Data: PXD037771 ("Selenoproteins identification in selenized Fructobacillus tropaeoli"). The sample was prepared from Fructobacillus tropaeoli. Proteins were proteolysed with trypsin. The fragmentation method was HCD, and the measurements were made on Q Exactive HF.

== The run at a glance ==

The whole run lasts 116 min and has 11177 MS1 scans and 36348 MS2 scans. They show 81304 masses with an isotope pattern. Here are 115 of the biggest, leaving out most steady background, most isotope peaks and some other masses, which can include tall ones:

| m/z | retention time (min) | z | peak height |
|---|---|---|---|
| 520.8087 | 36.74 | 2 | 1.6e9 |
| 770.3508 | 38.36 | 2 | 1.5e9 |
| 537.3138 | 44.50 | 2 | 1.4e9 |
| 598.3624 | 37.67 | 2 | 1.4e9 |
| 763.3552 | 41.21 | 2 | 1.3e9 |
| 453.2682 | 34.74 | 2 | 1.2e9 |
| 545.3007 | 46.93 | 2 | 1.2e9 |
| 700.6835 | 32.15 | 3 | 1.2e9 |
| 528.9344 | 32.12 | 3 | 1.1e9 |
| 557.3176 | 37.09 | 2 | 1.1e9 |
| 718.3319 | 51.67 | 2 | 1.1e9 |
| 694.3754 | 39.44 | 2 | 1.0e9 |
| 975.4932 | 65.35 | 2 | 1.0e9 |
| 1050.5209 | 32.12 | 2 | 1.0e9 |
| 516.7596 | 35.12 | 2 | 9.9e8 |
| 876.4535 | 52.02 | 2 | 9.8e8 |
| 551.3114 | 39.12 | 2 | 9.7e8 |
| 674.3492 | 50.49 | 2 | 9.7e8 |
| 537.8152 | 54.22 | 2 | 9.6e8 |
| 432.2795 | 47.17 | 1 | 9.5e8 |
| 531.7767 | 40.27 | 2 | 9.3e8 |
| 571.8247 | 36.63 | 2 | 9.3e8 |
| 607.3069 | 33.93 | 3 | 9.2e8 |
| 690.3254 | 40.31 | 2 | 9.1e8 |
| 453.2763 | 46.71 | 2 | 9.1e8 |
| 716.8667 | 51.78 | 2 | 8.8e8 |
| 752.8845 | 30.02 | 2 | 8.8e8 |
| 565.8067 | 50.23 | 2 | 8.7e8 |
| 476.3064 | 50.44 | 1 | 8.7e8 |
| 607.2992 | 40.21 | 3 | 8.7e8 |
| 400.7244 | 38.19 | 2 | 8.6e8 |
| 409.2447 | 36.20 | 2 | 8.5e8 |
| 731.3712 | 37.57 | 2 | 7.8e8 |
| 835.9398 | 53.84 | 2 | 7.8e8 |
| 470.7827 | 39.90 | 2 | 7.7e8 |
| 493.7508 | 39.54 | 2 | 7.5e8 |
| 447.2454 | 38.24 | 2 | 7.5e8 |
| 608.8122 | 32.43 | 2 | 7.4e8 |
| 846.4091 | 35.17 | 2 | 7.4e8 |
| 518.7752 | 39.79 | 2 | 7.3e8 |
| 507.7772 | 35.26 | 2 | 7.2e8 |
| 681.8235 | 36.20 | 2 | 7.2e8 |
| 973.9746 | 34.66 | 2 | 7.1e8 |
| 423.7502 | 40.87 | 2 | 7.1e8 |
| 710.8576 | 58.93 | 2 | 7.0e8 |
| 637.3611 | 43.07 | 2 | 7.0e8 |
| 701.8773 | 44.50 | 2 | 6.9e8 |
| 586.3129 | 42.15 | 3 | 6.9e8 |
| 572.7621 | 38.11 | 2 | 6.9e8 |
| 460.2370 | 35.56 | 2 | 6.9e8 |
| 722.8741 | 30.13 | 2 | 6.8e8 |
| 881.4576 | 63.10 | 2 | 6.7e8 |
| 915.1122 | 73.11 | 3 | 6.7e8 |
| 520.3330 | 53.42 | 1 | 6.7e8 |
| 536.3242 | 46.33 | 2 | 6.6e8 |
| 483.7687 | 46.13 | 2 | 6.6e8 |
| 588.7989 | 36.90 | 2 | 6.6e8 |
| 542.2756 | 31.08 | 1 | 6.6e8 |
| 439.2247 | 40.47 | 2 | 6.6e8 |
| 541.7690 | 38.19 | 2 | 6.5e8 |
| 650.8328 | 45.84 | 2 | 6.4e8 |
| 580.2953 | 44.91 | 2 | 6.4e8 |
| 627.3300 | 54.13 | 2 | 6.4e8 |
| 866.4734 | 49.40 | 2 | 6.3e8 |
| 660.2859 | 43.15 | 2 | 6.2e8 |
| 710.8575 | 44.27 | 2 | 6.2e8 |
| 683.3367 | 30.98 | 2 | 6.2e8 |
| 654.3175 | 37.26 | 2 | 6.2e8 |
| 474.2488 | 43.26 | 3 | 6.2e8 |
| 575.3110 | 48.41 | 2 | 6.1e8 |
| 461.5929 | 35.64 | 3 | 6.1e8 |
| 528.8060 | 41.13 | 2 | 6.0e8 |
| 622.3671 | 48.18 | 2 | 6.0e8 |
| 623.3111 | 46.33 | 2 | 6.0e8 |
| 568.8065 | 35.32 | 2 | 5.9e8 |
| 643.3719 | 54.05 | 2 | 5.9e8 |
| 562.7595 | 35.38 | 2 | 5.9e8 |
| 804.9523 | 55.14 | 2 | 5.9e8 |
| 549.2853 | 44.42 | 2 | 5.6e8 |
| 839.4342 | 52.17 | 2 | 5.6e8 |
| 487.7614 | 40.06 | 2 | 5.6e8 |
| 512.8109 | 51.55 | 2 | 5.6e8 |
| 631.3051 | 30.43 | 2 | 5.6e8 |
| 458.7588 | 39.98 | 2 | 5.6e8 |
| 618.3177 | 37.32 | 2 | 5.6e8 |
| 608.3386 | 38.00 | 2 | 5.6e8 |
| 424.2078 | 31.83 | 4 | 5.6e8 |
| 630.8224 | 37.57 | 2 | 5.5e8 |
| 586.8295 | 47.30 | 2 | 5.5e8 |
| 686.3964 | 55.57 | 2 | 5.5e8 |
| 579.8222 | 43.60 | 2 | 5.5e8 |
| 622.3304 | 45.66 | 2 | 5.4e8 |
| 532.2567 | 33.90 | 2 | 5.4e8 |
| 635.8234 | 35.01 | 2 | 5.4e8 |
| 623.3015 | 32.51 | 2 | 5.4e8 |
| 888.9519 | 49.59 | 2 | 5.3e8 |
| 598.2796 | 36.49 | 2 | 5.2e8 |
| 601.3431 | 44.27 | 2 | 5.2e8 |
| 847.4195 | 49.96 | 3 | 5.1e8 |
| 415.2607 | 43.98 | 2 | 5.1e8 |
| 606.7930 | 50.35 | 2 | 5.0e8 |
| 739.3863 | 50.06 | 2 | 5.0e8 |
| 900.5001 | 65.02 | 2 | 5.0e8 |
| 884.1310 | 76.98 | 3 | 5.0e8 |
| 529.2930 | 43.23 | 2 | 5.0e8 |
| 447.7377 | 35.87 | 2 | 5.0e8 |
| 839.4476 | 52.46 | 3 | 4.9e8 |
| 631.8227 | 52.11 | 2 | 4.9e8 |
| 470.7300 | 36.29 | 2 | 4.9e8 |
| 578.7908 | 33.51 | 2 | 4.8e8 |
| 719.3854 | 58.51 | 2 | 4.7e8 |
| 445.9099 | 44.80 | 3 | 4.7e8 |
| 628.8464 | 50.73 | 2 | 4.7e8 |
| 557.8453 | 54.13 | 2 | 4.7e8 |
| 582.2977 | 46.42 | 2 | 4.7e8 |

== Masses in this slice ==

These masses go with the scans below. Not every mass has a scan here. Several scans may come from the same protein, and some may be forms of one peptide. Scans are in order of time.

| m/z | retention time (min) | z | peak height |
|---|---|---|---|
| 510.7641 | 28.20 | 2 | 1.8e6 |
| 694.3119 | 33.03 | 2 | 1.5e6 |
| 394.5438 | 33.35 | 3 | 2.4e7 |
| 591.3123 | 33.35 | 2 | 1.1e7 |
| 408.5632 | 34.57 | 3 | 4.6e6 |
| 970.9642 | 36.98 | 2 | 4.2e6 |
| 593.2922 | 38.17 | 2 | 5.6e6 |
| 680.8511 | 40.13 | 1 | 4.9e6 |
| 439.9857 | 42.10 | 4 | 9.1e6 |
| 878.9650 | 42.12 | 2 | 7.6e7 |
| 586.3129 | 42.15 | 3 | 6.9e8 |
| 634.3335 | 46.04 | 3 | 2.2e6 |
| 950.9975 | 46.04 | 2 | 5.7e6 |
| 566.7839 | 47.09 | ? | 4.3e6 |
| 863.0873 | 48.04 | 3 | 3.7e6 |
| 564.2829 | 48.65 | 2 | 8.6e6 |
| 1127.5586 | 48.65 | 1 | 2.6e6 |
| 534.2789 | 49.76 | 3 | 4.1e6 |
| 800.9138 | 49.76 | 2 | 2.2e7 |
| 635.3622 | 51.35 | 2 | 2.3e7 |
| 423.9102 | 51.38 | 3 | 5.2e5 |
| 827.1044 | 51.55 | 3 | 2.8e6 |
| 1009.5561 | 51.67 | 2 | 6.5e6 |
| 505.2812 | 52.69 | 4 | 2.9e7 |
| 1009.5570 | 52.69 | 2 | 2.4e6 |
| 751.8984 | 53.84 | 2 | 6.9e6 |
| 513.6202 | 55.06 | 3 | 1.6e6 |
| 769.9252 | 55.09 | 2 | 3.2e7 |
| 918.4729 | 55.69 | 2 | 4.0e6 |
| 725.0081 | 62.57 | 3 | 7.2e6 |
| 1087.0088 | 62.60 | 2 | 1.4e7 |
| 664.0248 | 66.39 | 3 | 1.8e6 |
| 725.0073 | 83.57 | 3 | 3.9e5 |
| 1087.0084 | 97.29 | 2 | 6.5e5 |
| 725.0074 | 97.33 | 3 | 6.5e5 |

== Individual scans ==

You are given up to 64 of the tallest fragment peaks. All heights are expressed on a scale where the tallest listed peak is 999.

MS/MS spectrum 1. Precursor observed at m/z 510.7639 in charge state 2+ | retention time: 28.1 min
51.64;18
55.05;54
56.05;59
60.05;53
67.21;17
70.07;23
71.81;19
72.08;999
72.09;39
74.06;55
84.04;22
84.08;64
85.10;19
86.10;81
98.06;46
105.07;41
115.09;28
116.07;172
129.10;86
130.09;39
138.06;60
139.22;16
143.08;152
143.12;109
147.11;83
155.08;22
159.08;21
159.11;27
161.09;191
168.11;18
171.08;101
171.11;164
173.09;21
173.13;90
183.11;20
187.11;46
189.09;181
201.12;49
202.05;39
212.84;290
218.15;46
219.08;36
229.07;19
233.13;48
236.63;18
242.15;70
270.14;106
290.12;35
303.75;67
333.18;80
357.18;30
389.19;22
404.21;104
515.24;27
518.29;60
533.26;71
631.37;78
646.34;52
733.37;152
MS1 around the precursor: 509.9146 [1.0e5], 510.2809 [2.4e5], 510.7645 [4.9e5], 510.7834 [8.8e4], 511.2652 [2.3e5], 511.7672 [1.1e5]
Peptide: STVSIEAGEK
ID confidence: 0.99
Source protein: Cell division protein DivIB (divIB, A0A3F3H0T2)
Fragment matches: 60.05 is a1, 72.08 is immonium V, 74.06 is immonium T, 84.04 is immonium E-H2O, 84.08 is immonium K-NH3, 86.10 is immonium L/I, 129.10 is y1-H2O, 130.09 is y1-NH3, 147.11 is y1, 159.11 is int. VS-CO, 161.09 is a2, 171.08 is b2-H2O, 173.13 is int. TV-CO, 183.11 is int. TV-H2O, 187.11 is int. VS, 189.09 is b2, 201.12 is int. TV, 270.14 is b3-H2O, 333.18 is y3, 357.18 is b4-H2O, 404.21 is y4, 515.24 is y5-H2O, 533.26 is y5, 646.34 is y6, 733.37 is y7

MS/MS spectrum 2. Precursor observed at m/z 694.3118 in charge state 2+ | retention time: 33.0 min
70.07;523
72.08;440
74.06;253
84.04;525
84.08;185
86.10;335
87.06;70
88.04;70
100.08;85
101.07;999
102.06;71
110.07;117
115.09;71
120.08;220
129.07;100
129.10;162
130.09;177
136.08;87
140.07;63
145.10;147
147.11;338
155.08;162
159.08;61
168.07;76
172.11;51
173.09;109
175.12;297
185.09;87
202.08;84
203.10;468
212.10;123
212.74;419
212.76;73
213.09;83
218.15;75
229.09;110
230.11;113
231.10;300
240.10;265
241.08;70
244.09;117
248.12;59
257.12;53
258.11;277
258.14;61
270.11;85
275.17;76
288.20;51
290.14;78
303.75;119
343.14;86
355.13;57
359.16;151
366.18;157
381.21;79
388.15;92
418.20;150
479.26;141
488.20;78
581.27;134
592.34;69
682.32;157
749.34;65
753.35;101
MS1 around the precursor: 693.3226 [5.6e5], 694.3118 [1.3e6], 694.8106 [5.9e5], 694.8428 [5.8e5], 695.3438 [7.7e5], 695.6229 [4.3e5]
Peptide: TEQEFATYQDR
ID confidence: 0.99
Source protein: Transcriptional regulator, LysR family (FTRO_0060610, A0A3F3H0K0)
Fragment matches: 74.06 is a1, 84.04 is immonium E-H2O, 88.04 is immonium D, 101.07 is immonium Q, 102.06 is immonium E, 120.08 is immonium F, 136.08 is immonium Y, 175.12 is y1, 203.10 is a2, 213.09 is b2-H2O, 231.10 is b2, 290.14 is y2, 359.16 is b3, 418.20 is y3, 488.20 is b4, 581.27 is y4, 682.32 is y5, 753.35 is y6

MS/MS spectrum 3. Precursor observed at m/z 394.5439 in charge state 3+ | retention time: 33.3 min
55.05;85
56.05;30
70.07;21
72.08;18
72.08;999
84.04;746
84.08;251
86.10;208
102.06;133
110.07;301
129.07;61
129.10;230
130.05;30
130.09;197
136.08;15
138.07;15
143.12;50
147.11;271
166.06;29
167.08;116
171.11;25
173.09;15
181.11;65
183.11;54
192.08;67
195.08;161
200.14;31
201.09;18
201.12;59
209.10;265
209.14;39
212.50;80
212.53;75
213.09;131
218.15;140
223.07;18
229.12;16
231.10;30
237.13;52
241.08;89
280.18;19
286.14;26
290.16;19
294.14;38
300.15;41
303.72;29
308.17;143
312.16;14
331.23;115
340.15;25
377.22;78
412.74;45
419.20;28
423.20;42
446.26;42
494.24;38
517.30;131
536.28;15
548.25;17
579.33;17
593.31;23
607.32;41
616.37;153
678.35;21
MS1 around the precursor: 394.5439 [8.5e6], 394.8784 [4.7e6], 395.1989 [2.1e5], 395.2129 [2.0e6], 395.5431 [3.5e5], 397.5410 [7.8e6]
Peptide: EEVAHVADLAK
ID confidence: 0.99
Source protein: Aspartyl/glutamyl-tRNA(Asn/Gln) amidotransferase subunit C (gatC, A0A3F3GYD7)
Fragment matches: 72.08 is immonium V, 84.04 is immonium E-H2O, 84.08 is immonium K-NH3, 86.10 is immonium L/I, 102.06 is a1, 110.07 is immonium H, 129.10 is y1-H2O, 130.09 is y1-NH3, 143.12 is int. VA-CO, 147.11 is y1, 171.11 is int. VA, 181.11 is int. AH-CO, 200.14 is y2-H2O, 201.12 is y2-NH3, 209.10 is int. AH, 209.14 is int. HV-CO, 218.15 is y2, 229.12 is int. EV, 231.10 is a2, 237.13 is int. HV, 241.08 is b2-H2O, 286.14 is int. VAD, 300.15 is int. EVA, 308.17 is int. VAH, 331.23 is y3, 340.15 is b3-H2O, 377.22 is y7++, 412.74 is y8++, 423.20 is int. HVAD, 446.26 is y4, 517.30 is y5, 548.25 is b5-H2O, 616.37 is y6

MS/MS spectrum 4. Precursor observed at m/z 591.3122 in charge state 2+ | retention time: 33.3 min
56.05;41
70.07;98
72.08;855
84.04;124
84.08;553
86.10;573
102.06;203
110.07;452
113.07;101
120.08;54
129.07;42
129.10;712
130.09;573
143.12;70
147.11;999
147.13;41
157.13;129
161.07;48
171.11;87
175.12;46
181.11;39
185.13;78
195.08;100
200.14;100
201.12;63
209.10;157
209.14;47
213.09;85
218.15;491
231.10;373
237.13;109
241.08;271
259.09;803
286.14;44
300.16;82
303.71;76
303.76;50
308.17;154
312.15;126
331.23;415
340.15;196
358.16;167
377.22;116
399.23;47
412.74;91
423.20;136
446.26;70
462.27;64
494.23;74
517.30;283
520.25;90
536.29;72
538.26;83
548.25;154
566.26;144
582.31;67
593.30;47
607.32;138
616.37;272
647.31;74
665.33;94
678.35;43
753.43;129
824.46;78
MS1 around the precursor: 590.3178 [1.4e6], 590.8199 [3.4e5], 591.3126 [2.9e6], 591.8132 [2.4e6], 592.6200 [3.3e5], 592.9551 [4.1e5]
Same neutral mass as scan 3, at another charge and at about the same time. Recurring here: scan 3's y1, y2, y3, y4, y5, y6, y7++ and y8++.
Peptide: EEVAHVADLAK
ID confidence: 0.99
Source protein: Aspartyl/glutamyl-tRNA(Asn/Gln) amidotransferase subunit C (gatC, A0A3F3GYD7)
Fragment matches: 72.08 is immonium V, 84.04 is immonium E-H2O, 84.08 is immonium K-NH3, 86.10 is immonium L/I, 102.06 is a1, 110.07 is immonium H, 129.10 is y1-H2O, 130.09 is y1-NH3, 143.12 is int. VA-CO, 147.11 is y1, 157.13 is int. LA-CO, 171.11 is int. VA, 181.11 is int. AH-CO, 185.13 is int. LA, 200.14 is y2-H2O, 201.12 is y2-NH3, 209.10 is int. AH, 209.14 is int. HV-CO, 218.15 is y2, 231.10 is a2, 237.13 is int. HV, 241.08 is b2-H2O, 259.09 is b2, 286.14 is int. VAD, 300.16 is int. EVA, 308.17 is int. VAH, 331.23 is y3, 340.15 is b3-H2O, 358.16 is b3, 377.22 is y7++, 399.23 is int. VADL, 412.74 is y8++, 423.20 is int. HVAD, 446.26 is y4, 462.27 is y9++, 517.30 is y5, 538.26 is a5, 548.25 is b5-H2O, 566.26 is b5, 582.31 is precursor-H2O++, 616.37 is y6, 647.31 is b6-H2O, 665.33 is b6, 753.43 is y7, 824.46 is y8

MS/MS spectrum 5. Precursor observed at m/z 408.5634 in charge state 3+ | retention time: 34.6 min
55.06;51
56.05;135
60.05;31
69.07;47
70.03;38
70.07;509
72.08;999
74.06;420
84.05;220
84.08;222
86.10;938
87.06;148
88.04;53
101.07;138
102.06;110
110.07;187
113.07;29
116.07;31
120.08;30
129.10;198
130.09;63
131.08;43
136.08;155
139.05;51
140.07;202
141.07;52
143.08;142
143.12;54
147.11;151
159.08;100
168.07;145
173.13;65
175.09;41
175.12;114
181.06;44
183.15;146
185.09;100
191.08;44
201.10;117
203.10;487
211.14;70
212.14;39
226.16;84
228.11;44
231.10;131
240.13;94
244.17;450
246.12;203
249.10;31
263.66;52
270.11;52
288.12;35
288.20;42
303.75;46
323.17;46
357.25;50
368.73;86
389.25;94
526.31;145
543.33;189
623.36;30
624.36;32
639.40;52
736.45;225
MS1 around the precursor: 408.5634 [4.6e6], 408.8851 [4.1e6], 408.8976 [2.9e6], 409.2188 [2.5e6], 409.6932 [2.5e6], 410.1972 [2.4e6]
Peptide: TEGTVPLHTLR
ID confidence: 0.98
Source protein: Small ribosomal subunit protein uS3 (rpsC, A0A3F3H220)
Fragment matches: 70.07 is immonium P, 72.08 is immonium V, 74.06 is a1, 84.05 is immonium E-H2O, 86.10 is immonium L/I, 102.06 is immonium E, 110.07 is immonium H, 131.08 is int. GT-CO, 141.07 is int. GT-H2O, 159.08 is int. GT, 175.12 is y1, 183.15 is int. PL-CO, 203.10 is a2, 211.14 is int. PL, 231.10 is b2, 263.66 is y4++, 270.11 is b3-H2O, 288.12 is b3, 288.20 is y2, 368.73 is y6++, 389.25 is y3, 526.31 is y4, 639.40 is y5, 736.45 is y6

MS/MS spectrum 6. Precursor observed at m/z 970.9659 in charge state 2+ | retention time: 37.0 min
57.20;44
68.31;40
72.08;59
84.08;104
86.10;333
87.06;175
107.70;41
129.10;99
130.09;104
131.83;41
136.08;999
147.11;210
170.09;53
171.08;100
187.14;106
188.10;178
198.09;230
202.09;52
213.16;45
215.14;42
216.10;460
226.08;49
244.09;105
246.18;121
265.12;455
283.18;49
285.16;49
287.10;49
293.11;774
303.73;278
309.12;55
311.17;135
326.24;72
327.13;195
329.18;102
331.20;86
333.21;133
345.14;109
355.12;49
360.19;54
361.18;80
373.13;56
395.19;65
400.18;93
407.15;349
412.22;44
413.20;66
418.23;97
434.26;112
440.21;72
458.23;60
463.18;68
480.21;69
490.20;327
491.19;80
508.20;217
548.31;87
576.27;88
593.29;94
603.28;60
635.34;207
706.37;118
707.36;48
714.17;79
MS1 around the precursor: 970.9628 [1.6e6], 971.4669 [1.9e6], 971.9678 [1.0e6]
Peptide: no peptide assigned

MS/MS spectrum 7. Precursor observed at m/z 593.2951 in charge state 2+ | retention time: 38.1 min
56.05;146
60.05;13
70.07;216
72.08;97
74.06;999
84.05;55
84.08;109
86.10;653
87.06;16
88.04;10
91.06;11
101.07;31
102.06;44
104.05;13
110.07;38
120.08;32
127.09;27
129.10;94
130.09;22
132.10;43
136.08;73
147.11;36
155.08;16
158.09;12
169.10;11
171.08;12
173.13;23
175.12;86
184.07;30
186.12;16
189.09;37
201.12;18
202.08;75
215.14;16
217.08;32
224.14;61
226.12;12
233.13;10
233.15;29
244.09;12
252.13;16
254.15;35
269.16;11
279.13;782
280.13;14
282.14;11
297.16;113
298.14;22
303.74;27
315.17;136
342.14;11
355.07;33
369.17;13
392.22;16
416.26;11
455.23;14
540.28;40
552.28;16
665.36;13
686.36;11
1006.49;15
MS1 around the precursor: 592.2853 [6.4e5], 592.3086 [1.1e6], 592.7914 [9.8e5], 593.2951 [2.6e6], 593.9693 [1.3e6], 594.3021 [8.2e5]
Peptide: no confident match

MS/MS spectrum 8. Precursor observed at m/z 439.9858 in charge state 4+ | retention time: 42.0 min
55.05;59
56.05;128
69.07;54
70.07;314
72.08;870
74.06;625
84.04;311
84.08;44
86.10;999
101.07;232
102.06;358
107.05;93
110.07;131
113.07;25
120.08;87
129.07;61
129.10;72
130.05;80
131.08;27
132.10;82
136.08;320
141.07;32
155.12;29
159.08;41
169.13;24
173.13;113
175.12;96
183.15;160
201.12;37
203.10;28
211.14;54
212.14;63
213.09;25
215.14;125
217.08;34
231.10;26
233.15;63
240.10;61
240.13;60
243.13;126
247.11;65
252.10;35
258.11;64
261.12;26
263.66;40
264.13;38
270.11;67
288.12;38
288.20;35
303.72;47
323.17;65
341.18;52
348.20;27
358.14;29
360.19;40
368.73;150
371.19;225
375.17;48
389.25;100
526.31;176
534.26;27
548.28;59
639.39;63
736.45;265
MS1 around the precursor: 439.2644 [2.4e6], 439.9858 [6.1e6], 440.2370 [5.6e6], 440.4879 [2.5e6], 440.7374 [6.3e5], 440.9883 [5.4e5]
Against scan 5, the neutral mass is about 533.25 Da heavier. Recurring here: that scan's y1, y2, y3, y4, y4++, y5, y6 and y6++.
Peptide: IEQYTEGTVPLHTLR
ID confidence: 0.99
Source protein: Small ribosomal subunit protein uS3 (rpsC, A0A3F3H220)
Fragment matches: 70.07 is immonium P, 72.08 is immonium V, 74.06 is immonium T, 84.04 is immonium E-H2O, 86.10 is immonium L/I, 101.07 is immonium Q, 102.06 is immonium E, 110.07 is immonium H, 131.08 is int. GT-CO, 136.08 is immonium Y, 141.07 is int. GT-H2O, 159.08 is int. GT, 173.13 is int. TV-CO, 175.12 is y1, 183.15 is int. PL-CO, 201.12 is int. TV, 203.10 is int. TE-CO, 211.14 is int. PL, 213.09 is int. TE-H2O, 215.14 is a2, 231.10 is int. TE, 240.10 is int. EQ-H2O, 243.13 is b2, 258.11 is int. EQ, 263.66 is y4++, 270.11 is int. TEG-H2O, 288.12 is int. TEG, 288.20 is y2, 348.20 is int. PLH, 368.73 is y6++, 371.19 is b3, 389.25 is y3, 526.31 is y4, 534.26 is b4, 639.39 is y5, 736.45 is y6

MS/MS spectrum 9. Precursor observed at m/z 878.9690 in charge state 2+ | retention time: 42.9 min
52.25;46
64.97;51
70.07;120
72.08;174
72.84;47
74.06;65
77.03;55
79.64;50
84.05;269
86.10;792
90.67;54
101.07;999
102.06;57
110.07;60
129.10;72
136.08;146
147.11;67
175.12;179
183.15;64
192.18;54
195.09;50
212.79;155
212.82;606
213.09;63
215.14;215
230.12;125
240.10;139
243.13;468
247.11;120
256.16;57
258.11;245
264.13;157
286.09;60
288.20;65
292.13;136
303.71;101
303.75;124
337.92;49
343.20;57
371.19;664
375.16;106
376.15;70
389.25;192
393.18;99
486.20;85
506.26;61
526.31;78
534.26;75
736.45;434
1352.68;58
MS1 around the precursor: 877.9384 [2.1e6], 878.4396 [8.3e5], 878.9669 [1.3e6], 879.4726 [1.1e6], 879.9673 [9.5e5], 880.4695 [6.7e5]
Same neutral mass as scan 8, at another charge. Recurring here: that scan's b2, b3, b4, y1, y2, y3, y4 and y6.
Peptide: IEQYTEGTVPLHTLR
ID confidence: 0.99
Source protein: Small ribosomal subunit protein uS3 (rpsC, A0A3F3H220)
Fragment matches: 70.07 is immonium P, 72.08 is immonium V, 74.06 is immonium T, 84.05 is immonium E-H2O, 86.10 is immonium L/I, 101.07 is immonium Q, 102.06 is immonium E, 110.07 is immonium H, 136.08 is immonium Y, 175.12 is y1, 215.14 is a2, 230.12 is int. EQ-CO, 240.10 is int. EQ-H2O, 243.13 is b2, 258.11 is int. EQ, 264.13 is int. QY-CO, 288.20 is y2, 292.13 is int. QY, 343.20 is a3, 371.19 is b3, 375.16 is int. QYT-H2O, 389.25 is y3, 393.18 is int. QYT, 506.26 is a4, 526.31 is y4, 534.26 is b4, 736.45 is y6

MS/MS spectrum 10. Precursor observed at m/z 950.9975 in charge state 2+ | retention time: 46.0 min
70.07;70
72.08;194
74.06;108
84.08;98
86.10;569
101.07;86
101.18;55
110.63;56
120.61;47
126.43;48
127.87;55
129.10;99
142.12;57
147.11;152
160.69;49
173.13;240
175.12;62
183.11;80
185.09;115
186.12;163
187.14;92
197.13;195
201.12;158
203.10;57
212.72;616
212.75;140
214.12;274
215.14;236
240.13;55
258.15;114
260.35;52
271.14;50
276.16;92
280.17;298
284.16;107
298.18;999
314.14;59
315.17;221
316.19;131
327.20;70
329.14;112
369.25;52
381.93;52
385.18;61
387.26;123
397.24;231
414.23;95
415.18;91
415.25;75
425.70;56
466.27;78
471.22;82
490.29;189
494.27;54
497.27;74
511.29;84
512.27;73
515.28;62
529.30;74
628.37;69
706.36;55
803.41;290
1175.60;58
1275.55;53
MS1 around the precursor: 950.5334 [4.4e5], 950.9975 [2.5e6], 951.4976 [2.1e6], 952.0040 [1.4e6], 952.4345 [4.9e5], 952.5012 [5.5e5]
Peptide: ITTVNVDAGNIPSETIEK
ID confidence: 0.99
Source protein: Cell division protein DivIB (divIB, A0A3F3H0T2)
Fragment matches: 70.07 is immonium P, 72.08 is immonium V, 74.06 is immonium T, 84.08 is immonium K-NH3, 86.10 is immonium L/I, 129.10 is y1-H2O, 147.11 is y1, 173.13 is int. TV-CO, 183.11 is int. TV-H2O, 185.09 is int. PS, 186.12 is int. VN-CO, 187.14 is a2, 197.13 is b2-H2O, 201.12 is int. TV, 203.10 is int. TT, 214.12 is int. VN, 215.14 is b2, 258.15 is y2-H2O, 276.16 is y2, 298.18 is b3-H2O, 315.17 is int. TVN, 316.19 is b3, 329.14 is int. NVD, 397.24 is b4-H2O, 414.23 is int. TVNV, 415.18 is int. PSET, 490.29 is y4, 511.29 is b5-H2O, 512.27 is b5-NH3, 529.30 is b5, 628.37 is b6, 706.36 is y6, 803.41 is y7

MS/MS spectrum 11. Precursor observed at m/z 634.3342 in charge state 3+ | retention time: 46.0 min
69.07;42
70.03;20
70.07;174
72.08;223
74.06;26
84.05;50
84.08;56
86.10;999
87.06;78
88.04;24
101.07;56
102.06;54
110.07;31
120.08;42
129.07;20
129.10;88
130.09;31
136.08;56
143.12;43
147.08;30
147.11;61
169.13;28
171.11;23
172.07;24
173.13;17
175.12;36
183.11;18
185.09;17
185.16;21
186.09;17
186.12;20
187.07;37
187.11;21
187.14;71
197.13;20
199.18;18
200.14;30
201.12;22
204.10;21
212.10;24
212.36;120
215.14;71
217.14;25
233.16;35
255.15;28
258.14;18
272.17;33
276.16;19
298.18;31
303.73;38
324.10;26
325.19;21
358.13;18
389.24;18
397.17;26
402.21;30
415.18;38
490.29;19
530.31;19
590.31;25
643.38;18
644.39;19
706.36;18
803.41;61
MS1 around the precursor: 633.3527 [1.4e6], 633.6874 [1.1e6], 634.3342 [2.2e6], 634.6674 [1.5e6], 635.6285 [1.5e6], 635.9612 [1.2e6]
The same neutral mass as scan 10, at another charge and at about the same time. The peaks in common include scan 10's b2, y1, y2, y4, y6 and y7.
Peptide: ITTVNVDAGNIPSETIEK
ID confidence: 0.90
Source protein: Cell division protein DivIB (divIB, A0A3F3H0T2)
Fragment matches: 70.07 is immonium P, 72.08 is immonium V, 74.06 is y1++, 84.05 is immonium E-H2O, 84.08 is immonium K-NH3, 86.10 is immonium L/I, 87.06 is immonium N, 88.04 is immonium D, 101.07 is int. AG-CO, 102.06 is immonium E, 129.07 is int. AG, 129.10 is y1-H2O, 130.09 is y1-NH3, 147.11 is y1, 172.07 is int. GN, 173.13 is int. TV-CO, 183.11 is int. TV-H2O, 185.09 is int. PS, 187.07 is int. DA, 187.14 is a2, 197.13 is b2-H2O, 201.12 is int. TV, 215.14 is b2, 258.14 is y2-H2O, 276.16 is y2, 298.18 is b3-H2O, 325.19 is int. NIP, 358.13 is int. DAGN, 389.24 is y3, 402.21 is y7++, 415.18 is int. PSET, 490.29 is y4, 706.36 is y6, 803.41 is y7

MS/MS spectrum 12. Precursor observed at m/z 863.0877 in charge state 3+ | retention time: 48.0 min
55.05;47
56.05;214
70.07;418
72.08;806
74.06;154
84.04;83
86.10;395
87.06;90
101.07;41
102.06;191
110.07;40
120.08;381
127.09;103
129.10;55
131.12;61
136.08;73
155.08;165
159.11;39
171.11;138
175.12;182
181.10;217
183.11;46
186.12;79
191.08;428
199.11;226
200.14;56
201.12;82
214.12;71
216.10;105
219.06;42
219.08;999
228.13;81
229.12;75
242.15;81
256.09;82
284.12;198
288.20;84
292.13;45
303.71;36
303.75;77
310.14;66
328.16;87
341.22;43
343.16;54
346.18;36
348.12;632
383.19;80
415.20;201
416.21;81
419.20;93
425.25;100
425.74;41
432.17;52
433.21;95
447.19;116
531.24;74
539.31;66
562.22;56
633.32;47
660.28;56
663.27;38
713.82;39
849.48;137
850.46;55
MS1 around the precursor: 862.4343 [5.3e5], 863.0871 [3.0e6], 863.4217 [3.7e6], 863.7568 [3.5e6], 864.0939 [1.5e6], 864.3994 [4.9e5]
Peptide: M[Oxidation]AEVDTTNVEPTFSVTPNVNHLR
ID confidence: 0.90
Source protein: Aspartyl/glutamyl-tRNA(Asn/Gln) amidotransferase subunit C (gatC, A0A3F3GYD7)
Fragment matches: 70.07 is immonium P, 72.08 is immonium V, 74.06 is immonium T, 84.04 is immonium E-H2O, 86.10 is immonium L/I, 87.06 is immonium N, 102.06 is immonium E, 110.07 is immonium H, 120.08 is immonium F, 155.08 is b2-CH4SO, 171.11 is int. PT-CO, 175.12 is y1, 181.10 is int. PT-H2O, 183.11 is int. VT-H2O, 186.12 is int. NV-CO, 191.08 is a2, 199.11 is int. PT, 201.12 is int. VT, 214.12 is int. NV, 216.10 is int. TN, 219.08 is b2, 229.12 is int. EV, 284.12 is b3-CH4SO, 288.20 is y2, 328.16 is int. NVN, 346.18 is int. PTF, 348.12 is b3, 383.19 is b4-CH4SO, 419.20 is a4, 432.17 is int. DTTN, 433.21 is int. PTFS, 447.19 is b4, 539.31 is y4, 562.22 is b5, 633.32 is int. PTFSVT, 663.27 is b6, 849.48 is y7

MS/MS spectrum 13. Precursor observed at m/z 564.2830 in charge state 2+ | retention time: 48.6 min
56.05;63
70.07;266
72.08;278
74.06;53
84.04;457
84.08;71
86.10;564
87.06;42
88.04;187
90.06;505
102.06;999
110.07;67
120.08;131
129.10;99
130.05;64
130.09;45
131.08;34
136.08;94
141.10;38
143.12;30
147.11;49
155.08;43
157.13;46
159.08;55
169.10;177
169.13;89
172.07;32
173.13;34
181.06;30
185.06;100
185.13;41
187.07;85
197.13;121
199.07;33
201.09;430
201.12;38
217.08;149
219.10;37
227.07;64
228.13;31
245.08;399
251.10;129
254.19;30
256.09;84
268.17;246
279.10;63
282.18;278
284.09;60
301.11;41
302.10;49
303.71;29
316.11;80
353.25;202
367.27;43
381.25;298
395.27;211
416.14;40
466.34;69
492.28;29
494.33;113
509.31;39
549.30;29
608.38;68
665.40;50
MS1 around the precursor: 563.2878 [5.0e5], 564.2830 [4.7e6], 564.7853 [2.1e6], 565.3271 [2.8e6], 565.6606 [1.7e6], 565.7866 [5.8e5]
Peptide: VPAILNGEDEA
ID confidence: 0.99
Source protein: Aspartyl/glutamyl-tRNA(Asn/Gln) amidotransferase subunit C (gatC, A0A3F3GYD7)
Fragment matches: 70.07 is immonium P, 72.08 is immonium V, 84.04 is immonium E-H2O, 86.10 is immonium L/I, 87.06 is immonium N, 88.04 is immonium D, 90.06 is y1, 102.06 is immonium E, 169.13 is a2, 197.13 is b2, 201.09 is y2-H2O, 219.10 is y2, 268.17 is b3, 282.18 is int. PAI, 284.09 is int. GED-H2O, 301.11 is int. NGE, 302.10 is int. GED, 316.11 is y3-H2O, 353.25 is a4, 381.25 is b4, 395.27 is int. PAIL, 416.14 is int. NGED, 466.34 is a5, 494.33 is b5, 509.31 is int. PAILN, 608.38 is b6, 665.40 is b7

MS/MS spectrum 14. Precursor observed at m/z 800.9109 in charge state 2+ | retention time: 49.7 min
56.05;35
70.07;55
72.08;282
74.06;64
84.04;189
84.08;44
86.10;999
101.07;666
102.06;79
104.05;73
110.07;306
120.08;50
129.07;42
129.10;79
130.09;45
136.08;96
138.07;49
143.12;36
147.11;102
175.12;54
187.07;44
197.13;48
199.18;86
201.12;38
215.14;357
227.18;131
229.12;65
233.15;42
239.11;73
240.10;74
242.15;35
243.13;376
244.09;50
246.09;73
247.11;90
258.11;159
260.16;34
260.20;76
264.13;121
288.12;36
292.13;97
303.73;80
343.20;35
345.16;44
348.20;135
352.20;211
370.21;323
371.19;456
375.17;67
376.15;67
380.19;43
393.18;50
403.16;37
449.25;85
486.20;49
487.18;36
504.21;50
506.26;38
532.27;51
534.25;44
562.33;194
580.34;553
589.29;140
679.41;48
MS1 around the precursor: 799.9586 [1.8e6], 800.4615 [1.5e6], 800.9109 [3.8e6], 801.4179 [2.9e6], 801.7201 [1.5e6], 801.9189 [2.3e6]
Against scan 8, this peptide measures about 156.11 Da lighter. Shared peaks include that scan's b2, b3 and b4. Moved by the same mass: scan 8's y3 to 233.15 (y2 here), y4 to 370.21 (y3 here), y6 to 580.34 (y5 here).
Peptide: IEQYTEGTVPLHTL
ID confidence: 0.99
Source protein: Small ribosomal subunit protein uS3 (rpsC, A0A3F3H220)
Fragment matches: 70.07 is immonium P, 72.08 is immonium V, 74.06 is immonium T, 84.04 is immonium E-H2O, 86.10 is immonium L/I, 101.07 is immonium Q, 102.06 is immonium E, 110.07 is immonium H, 136.08 is immonium Y, 187.07 is int. EG, 197.13 is int. VP, 201.12 is int. TV, 215.14 is a2, 233.15 is y2, 239.11 is int. HT, 240.10 is int. EQ-H2O, 243.13 is b2, 258.11 is int. EQ, 264.13 is int. QY-CO, 288.12 is int. TEG, 292.13 is int. QY, 343.20 is a3, 348.20 is int. PLH, 352.20 is y3-H2O, 370.21 is y3, 371.19 is b3, 375.17 is int. QYT-H2O, 393.18 is int. QYT, 449.25 is int. PLHT, 506.26 is a4, 534.25 is b4, 562.33 is y5-H2O, 580.34 is y5, 679.41 is y6

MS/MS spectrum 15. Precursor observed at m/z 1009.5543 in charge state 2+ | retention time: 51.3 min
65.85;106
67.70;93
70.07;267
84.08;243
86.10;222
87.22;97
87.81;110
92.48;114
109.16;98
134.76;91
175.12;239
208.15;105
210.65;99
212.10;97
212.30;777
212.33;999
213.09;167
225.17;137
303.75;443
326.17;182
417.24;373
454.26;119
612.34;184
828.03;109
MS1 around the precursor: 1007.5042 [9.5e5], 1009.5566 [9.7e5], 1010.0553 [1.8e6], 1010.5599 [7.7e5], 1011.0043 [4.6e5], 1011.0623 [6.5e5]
Peptide: KPDLSAHLVGLQVAGDLER
ID confidence: 0.60
Source protein: Small ribosomal subunit protein uS3 (rpsC, A0A3F3H220), if the peptide is right
Fragment matches: 70.07 is immonium P, 84.08 is immonium K-NH3, 86.10 is immonium L/I, 175.12 is y1, 208.15 is b2-H2O, 326.17 is int. PDL, 417.24 is y3, 454.26 is b4, 612.34 is b6

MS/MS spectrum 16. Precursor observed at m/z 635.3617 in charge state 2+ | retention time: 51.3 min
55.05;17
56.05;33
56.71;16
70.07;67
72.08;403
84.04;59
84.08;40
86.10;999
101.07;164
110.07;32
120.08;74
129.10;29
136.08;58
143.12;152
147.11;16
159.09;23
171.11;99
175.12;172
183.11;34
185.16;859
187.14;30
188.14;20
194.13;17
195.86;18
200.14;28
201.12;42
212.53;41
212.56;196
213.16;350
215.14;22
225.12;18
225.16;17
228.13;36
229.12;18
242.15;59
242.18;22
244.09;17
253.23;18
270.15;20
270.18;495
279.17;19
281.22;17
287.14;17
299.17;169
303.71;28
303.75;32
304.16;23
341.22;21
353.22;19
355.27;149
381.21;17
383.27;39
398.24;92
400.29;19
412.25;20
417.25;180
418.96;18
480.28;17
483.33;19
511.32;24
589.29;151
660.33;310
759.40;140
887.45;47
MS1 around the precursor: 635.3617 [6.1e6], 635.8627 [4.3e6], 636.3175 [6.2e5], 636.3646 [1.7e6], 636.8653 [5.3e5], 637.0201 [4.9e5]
Peptide: LVGLQVAGDLER
ID confidence: 0.99
Source protein: Small ribosomal subunit protein uS3 (rpsC, A0A3F3H220)
Fragment matches: 72.08 is immonium V, 84.04 is immonium E-H2O, 86.10 is immonium L/I, 101.07 is immonium Q, 143.12 is int. GL-CO, 171.11 is int. GL, 175.12 is y1, 185.16 is a2, 200.14 is int. QV-CO, 201.12 is int. DL-CO, 213.16 is b2, 228.13 is int. QV, 229.12 is int. DL, 242.15 is int. LQ, 242.18 is a3, 244.09 is int. AGD, 270.18 is b3, 287.14 is y2-NH3, 299.17 is int. GLQ, 304.16 is y2, 341.22 is int. LQV, 355.27 is a4, 383.27 is b4, 398.24 is int. VGLQ, 412.25 is int. LQVA, 417.25 is y3, 483.33 is a5, 511.32 is b5, 589.29 is y5, 660.33 is y6, 759.40 is y7, 887.45 is y8

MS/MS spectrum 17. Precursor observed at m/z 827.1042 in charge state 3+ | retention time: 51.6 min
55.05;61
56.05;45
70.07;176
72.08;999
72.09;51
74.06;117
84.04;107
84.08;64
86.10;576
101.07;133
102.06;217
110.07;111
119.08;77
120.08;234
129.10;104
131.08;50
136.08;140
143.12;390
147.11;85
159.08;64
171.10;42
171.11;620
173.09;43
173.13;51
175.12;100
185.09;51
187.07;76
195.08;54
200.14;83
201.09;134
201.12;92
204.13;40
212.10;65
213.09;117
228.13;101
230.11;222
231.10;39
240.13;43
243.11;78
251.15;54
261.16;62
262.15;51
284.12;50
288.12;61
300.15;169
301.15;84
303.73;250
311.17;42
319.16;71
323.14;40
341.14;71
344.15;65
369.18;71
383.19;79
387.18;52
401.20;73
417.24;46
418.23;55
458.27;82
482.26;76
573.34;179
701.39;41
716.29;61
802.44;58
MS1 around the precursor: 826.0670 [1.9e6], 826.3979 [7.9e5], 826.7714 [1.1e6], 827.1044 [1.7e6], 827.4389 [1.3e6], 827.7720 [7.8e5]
Peptide: VAETQNITQAAADLHITQPTLSR selected as M+1
ID confidence: 0.90
Source protein: Transcriptional regulator, LysR family (FTRO_0060610, A0A3F3H0K0)
Fragment matches: 70.07 is immonium P, 72.08 is immonium V, 74.06 is immonium T, 84.04 is immonium E-H2O, 86.10 is immonium L/I, 101.07 is immonium Q, 102.06 is immonium E, 110.07 is immonium H, 143.12 is a2, 159.08 is int. AD-CO, 171.11 is b2, 173.09 is int. AE-CO, 173.13 is int. LS-CO, 175.12 is y1, 187.07 is int. AD, 200.14 is int. NI-CO, 201.09 is int. AE, 201.12 is int. LS, 212.10 is int. TQ-H2O, 213.09 is int. ET-H2O, 228.13 is int. NI, 230.11 is int. TQ, 231.10 is int. ET, 243.11 is int. QN, 251.15 is int. LH, 262.15 is y2, 300.15 is b3, 301.15 is int. TQA, 344.15 is int. TQN, 383.19 is b4-H2O, 401.20 is b4, 458.27 is y8++, 573.34 is y5, 701.39 is y6, 802.44 is y7

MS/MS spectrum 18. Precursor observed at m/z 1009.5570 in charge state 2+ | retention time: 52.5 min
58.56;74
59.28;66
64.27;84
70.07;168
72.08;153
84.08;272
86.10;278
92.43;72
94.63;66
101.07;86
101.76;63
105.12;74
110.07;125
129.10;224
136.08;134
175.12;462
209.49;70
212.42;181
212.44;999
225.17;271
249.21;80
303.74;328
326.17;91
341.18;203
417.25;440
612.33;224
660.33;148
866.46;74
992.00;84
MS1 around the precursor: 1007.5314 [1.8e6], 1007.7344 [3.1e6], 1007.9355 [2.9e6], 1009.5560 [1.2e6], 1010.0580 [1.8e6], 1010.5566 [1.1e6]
Relative to scan 16, this peptide measures about 748.39 Da heavier. Shared peaks include that scan's y1, y3 and y6.
Peptide: KPDLSAHLVGLQVAGDLER
ID confidence: 0.90
Source protein: Small ribosomal subunit protein uS3 (rpsC, A0A3F3H220)
Fragment matches: 70.07 is immonium P, 72.08 is immonium V, 84.08 is immonium K-NH3, 86.10 is immonium L/I, 101.07 is immonium Q, 110.07 is immonium H, 175.12 is y1, 341.18 is b3, 417.25 is y3, 612.33 is b6, 660.33 is y6

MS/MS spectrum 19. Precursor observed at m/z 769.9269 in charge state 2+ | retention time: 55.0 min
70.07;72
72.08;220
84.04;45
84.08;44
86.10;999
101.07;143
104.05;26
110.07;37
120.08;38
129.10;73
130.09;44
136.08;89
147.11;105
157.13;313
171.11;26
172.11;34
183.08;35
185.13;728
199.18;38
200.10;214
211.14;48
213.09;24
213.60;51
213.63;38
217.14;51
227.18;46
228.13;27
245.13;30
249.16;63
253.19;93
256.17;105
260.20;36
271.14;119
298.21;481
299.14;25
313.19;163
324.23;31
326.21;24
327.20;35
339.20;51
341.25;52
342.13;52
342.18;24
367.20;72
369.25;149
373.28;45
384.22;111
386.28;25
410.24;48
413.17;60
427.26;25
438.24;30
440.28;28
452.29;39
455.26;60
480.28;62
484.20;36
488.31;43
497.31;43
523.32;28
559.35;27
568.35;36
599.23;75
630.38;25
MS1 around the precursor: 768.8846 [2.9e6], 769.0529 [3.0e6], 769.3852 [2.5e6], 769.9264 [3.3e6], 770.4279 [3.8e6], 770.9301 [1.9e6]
Peptide: ALLAQAPDEAADLIK
ID confidence: 0.99
Source protein: Aspartyl/glutamyl-tRNA(Asn/Gln) amidotransferase subunit C (gatC, A0A3F3GYD7)
Fragment matches: 70.07 is immonium P, 84.04 is immonium E-H2O, 84.08 is immonium K-NH3, 86.10 is immonium L/I, 101.07 is immonium Q, 129.10 is y1-H2O, 130.09 is y1-NH3, 147.11 is y1, 157.13 is a2, 172.11 is int. AQ-CO, 185.13 is b2, 199.18 is int. LL-CO, 200.10 is int. AQ, 213.09 is int. PD, 227.18 is int. LL, 260.20 is y2, 271.14 is int. AQA, 298.21 is b3, 313.19 is int. LAQ, 341.25 is a4, 342.13 is int. PDE, 369.25 is b4, 373.28 is y3, 384.22 is int. LAQA, 413.17 is int. APDE, 480.28 is b5-NH3, 484.20 is int. PDEAA, 488.31 is y4, 497.31 is b5, 559.35 is y5, 568.35 is b6, 599.23 is int. PDEAAD, 630.38 is y6

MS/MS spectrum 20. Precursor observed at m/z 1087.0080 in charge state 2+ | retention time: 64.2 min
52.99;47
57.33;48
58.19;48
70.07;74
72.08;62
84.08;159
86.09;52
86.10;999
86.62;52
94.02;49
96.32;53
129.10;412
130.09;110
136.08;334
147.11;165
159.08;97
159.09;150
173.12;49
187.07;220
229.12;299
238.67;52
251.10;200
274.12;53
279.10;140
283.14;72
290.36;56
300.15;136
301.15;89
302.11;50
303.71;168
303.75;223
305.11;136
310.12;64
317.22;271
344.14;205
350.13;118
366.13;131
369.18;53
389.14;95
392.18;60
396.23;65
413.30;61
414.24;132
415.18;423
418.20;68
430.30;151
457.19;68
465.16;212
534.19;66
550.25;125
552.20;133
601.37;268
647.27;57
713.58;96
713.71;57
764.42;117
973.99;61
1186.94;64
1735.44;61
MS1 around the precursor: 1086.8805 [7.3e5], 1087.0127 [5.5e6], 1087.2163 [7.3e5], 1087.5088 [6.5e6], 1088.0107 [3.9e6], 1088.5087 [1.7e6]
Peptide: ADIDYSWDEAATAYGNLGIK
ID confidence: 0.90
Source protein: Small ribosomal subunit protein uS3 (rpsC, A0A3F3H220)
Fragment matches: 84.08 is immonium K-NH3, 86.10 is immonium L/I, 129.10 is y1-H2O, 130.09 is y1-NH3, 136.08 is immonium Y, 147.11 is y1, 159.08 is a2, 159.09 is immonium W, 187.07 is b2, 229.12 is int. DI, 251.10 is int. YS, 274.12 is int. SW, 279.10 is int. DY, 300.15 is b3, 302.11 is int. WD, 317.22 is y3, 344.14 is int. DID, 366.13 is int. DYS, 389.14 is int. SWD, 392.18 is int. IDY, 415.18 is b4, 430.30 is y4, 601.37 is y6, 764.42 is y7

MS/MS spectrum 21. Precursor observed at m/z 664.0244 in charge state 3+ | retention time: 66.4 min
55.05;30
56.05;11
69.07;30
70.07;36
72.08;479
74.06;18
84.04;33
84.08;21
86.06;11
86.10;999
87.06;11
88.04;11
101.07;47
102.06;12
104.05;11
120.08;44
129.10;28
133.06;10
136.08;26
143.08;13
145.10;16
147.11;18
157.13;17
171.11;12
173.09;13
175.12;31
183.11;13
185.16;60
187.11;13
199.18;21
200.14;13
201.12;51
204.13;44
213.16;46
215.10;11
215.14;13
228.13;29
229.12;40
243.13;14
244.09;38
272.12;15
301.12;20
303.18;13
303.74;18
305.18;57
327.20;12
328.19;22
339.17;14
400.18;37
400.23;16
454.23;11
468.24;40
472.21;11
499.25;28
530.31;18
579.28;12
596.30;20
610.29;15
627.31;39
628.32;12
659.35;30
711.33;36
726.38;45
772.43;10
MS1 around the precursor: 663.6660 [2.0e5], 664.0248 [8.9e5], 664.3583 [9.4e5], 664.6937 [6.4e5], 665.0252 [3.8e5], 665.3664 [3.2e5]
Peptide: VGDQVQVIVLDIDQYTGK
ID confidence: 0.99
Source protein: Contains ribosomal protein S1 (RPS1) domain (YabR) (FTRO_0060030, A0A3F3H3U3)
Fragment matches: 72.08 is immonium V, 74.06 is y1++, 84.04 is immonium Q-NH3, 84.08 is immonium K-NH3, 86.10 is immonium L/I, 88.04 is immonium D, 101.07 is immonium Q, 129.10 is a2, 136.08 is immonium Y, 147.11 is y1, 185.16 is int. VI-CO, 187.11 is y2-NH3, 200.14 is int. QV-CO, 201.12 is int. LD-CO, 204.13 is y2, 213.16 is int. VI, 228.13 is int. QV, 229.12 is int. LD, 244.09 is int. DQ, 272.12 is b3, 301.12 is int. GDQ, 305.18 is y3, 327.20 is int. VQV, 328.19 is int. VLD, 400.18 is b4, 468.24 is y4, 472.21 is int. DIDQ, 499.25 is b5, 579.28 is y5-NH3, 596.30 is y5, 610.29 is b6-NH3, 627.31 is b6, 711.33 is y6, 726.38 is b7

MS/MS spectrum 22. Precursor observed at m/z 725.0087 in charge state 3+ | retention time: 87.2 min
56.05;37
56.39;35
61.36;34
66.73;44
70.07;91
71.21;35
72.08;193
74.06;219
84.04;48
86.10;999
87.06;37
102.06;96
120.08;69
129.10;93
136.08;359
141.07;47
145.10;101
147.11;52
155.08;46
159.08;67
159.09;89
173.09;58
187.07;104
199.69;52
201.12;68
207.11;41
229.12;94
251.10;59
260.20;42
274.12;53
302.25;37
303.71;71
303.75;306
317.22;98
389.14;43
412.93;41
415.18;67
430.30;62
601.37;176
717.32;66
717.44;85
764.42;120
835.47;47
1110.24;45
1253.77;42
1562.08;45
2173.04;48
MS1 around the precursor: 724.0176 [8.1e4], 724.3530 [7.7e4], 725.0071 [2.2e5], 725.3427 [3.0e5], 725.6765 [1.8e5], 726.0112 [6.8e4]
Same neutral mass as scan 20, in a different charge state, but 23 min later. The peaks in common include that scan's b2, b4, y1, y3, y4, y6 and y7.
Peptide: ADIDYSWDEAATAYGNLGIK
ID confidence: 0.90
Source protein: Small ribosomal subunit protein uS3 (rpsC, A0A3F3H220)
Fragment matches: 74.06 is y1++, 84.04 is immonium E-H2O, 86.10 is immonium L/I, 87.06 is immonium N, 102.06 is immonium E, 129.10 is y1-H2O, 136.08 is immonium Y, 145.10 is int. AT-CO, 147.11 is y1, 155.08 is int. AT-H2O, 159.08 is a2, 159.09 is immonium W, 173.09 is int. AT, 187.07 is b2, 201.12 is int. DI-CO, 229.12 is int. DI, 251.10 is int. YS, 260.20 is y2, 274.12 is int. SW, 317.22 is y3, 415.18 is b4, 430.30 is y4, 601.37 is y6, 764.42 is y7, 835.47 is y8

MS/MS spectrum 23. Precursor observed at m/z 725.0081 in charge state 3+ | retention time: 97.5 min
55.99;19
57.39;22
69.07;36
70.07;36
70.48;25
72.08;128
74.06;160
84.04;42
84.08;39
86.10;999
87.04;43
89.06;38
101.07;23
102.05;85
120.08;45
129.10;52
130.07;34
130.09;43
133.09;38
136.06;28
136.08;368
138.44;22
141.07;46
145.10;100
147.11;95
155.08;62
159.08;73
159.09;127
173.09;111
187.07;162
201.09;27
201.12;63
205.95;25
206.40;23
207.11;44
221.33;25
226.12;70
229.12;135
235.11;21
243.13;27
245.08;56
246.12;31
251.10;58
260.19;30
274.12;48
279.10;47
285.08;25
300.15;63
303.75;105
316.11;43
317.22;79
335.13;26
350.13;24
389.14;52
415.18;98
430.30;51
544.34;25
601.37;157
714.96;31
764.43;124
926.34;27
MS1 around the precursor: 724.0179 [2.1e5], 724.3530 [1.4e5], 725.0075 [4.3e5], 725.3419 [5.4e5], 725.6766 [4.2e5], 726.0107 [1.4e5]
Same neutral mass as scan 20, at another charge, but 33 min later. Recurring here: that scan's b2, b3, b4, y1, y3, y4, y6 and y7.
Peptide: ADIDYSWDEAATAYGNLGIK
ID confidence: 0.99
Source protein: Small ribosomal subunit protein uS3 (rpsC, A0A3F3H220)
Fragment matches: 74.06 is y1++, 84.04 is immonium E-H2O, 84.08 is immonium K-NH3, 86.10 is immonium L/I, 102.05 is immonium E, 129.10 is y1-H2O, 130.09 is y1-NH3, 136.08 is immonium Y, 145.10 is int. AT-CO, 147.11 is y1, 155.08 is int. AT-H2O, 159.08 is a2, 159.09 is immonium W, 173.09 is int. AT, 187.07 is b2, 201.09 is int. EA, 201.12 is int. DI-CO, 207.11 is int. AY-CO, 229.12 is int. DI, 235.11 is int. AY, 245.08 is int. DE, 246.12 is int. SW-CO, 251.10 is int. YS, 260.19 is y2, 274.12 is int. SW, 279.10 is int. DY, 300.15 is b3, 316.11 is int. DEA, 317.22 is y3, 335.13 is int. YGN, 389.14 is int. SWD, 415.18 is b4, 430.30 is y4, 544.34 is y5, 601.37 is y6, 764.43 is y7

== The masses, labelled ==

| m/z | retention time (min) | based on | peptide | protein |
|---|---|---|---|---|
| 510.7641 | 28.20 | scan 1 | STVSIEAGEK | divIB |
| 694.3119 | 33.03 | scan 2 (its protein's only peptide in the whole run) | TEQEFATYQDR | Transcriptional regulator, LysR family (A0A3F3H0K0) (rests on one peptide) |
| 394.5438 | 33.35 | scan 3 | EEVAHVADLAK | gatC |
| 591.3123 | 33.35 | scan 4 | EEVAHVADLAK | gatC |
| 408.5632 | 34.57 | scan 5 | TEGTVPLHTLR | rpsC |
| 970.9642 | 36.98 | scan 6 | unassigned | - |
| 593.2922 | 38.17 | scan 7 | unassigned | - |
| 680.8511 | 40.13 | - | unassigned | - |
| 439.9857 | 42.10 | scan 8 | IEQYTEGTVPLHTLR | rpsC |
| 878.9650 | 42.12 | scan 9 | IEQYTEGTVPLHTLR | rpsC |
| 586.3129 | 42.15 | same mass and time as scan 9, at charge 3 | IEQYTEGTVPLHTLR | rpsC |
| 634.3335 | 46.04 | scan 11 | ITTVNVDAGNIPSETIEK | divIB |
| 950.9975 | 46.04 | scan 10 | ITTVNVDAGNIPSETIEK | divIB |
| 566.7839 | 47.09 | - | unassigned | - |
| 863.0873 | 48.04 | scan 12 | M[Oxidation]AEVDTTNVEPTFSVTPNVNHLR | gatC |
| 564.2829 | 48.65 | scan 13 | VPAILNGEDEA | gatC |
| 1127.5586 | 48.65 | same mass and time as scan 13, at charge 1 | VPAILNGEDEA | gatC |
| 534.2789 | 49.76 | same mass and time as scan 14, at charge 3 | IEQYTEGTVPLHTL | rpsC |
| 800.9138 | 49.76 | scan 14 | IEQYTEGTVPLHTL | rpsC |
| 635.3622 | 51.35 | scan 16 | LVGLQVAGDLER | rpsC |
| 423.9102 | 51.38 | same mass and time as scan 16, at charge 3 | LVGLQVAGDLER | rpsC |
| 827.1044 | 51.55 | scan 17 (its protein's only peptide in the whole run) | VAETQNITQAAADLHITQPTLSR selected as M+1 | Transcriptional regulator, LysR family (A0A3F3H0K0) (rests on one peptide) |
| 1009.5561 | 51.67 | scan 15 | KPDLSAHLVGLQVAGDLER (uncertain) | rpsC, if the peptide is right |
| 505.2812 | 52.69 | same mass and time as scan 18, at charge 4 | KPDLSAHLVGLQVAGDLER | rpsC |
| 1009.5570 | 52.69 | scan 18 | KPDLSAHLVGLQVAGDLER | rpsC |
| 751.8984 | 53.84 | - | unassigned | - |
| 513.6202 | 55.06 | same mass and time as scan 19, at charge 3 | ALLAQAPDEAADLIK | gatC |
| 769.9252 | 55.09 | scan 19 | ALLAQAPDEAADLIK | gatC |
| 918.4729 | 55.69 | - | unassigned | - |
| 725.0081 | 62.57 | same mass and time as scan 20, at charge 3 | ADIDYSWDEAATAYGNLGIK | rpsC |
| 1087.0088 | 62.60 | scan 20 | ADIDYSWDEAATAYGNLGIK | rpsC |
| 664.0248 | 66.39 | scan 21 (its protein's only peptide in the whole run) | VGDQVQVIVLDIDQYTGK | Contains ribosomal protein S1 (RPS1) domain (YabR) (A0A3F3H3U3) (rests on one peptide) |
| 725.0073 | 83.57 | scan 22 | ADIDYSWDEAATAYGNLGIK | rpsC |
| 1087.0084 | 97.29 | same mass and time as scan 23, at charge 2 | ADIDYSWDEAATAYGNLGIK | rpsC |
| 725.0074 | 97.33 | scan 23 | ADIDYSWDEAATAYGNLGIK | rpsC |

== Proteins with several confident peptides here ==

- Scans 1, 10 and 11: 2 peptides of Cell division protein DivIB (divIB, A0A3F3H0T2). These scans cover residues 40-57 and 98-107 of its 234 residues.
- Scans 2 and 17: 2 peptides of Transcriptional regulator, LysR family (FTRO_0060610, A0A3F3H0K0). These scans cover residues 12-34 and 78-88 of its 292 residues.
- Scans 3, 4, 12, 13 and 19: 4 peptides of Aspartyl/glutamyl-tRNA(Asn/Gln) amidotransferase subunit C (gatC, A0A3F3GYD7). These scans cover residues 8-18, 43-65 and 77-102 of its 102 residues.
- Scans 5, 8, 9, 14, 16, 18, 20, 22 and 23: 6 peptides of Small ribosomal subunit protein uS3 (rpsC, A0A3F3H220). These scans cover residues 116-134 and 173-207 of its 222 residues. Scan 15 may belong here too.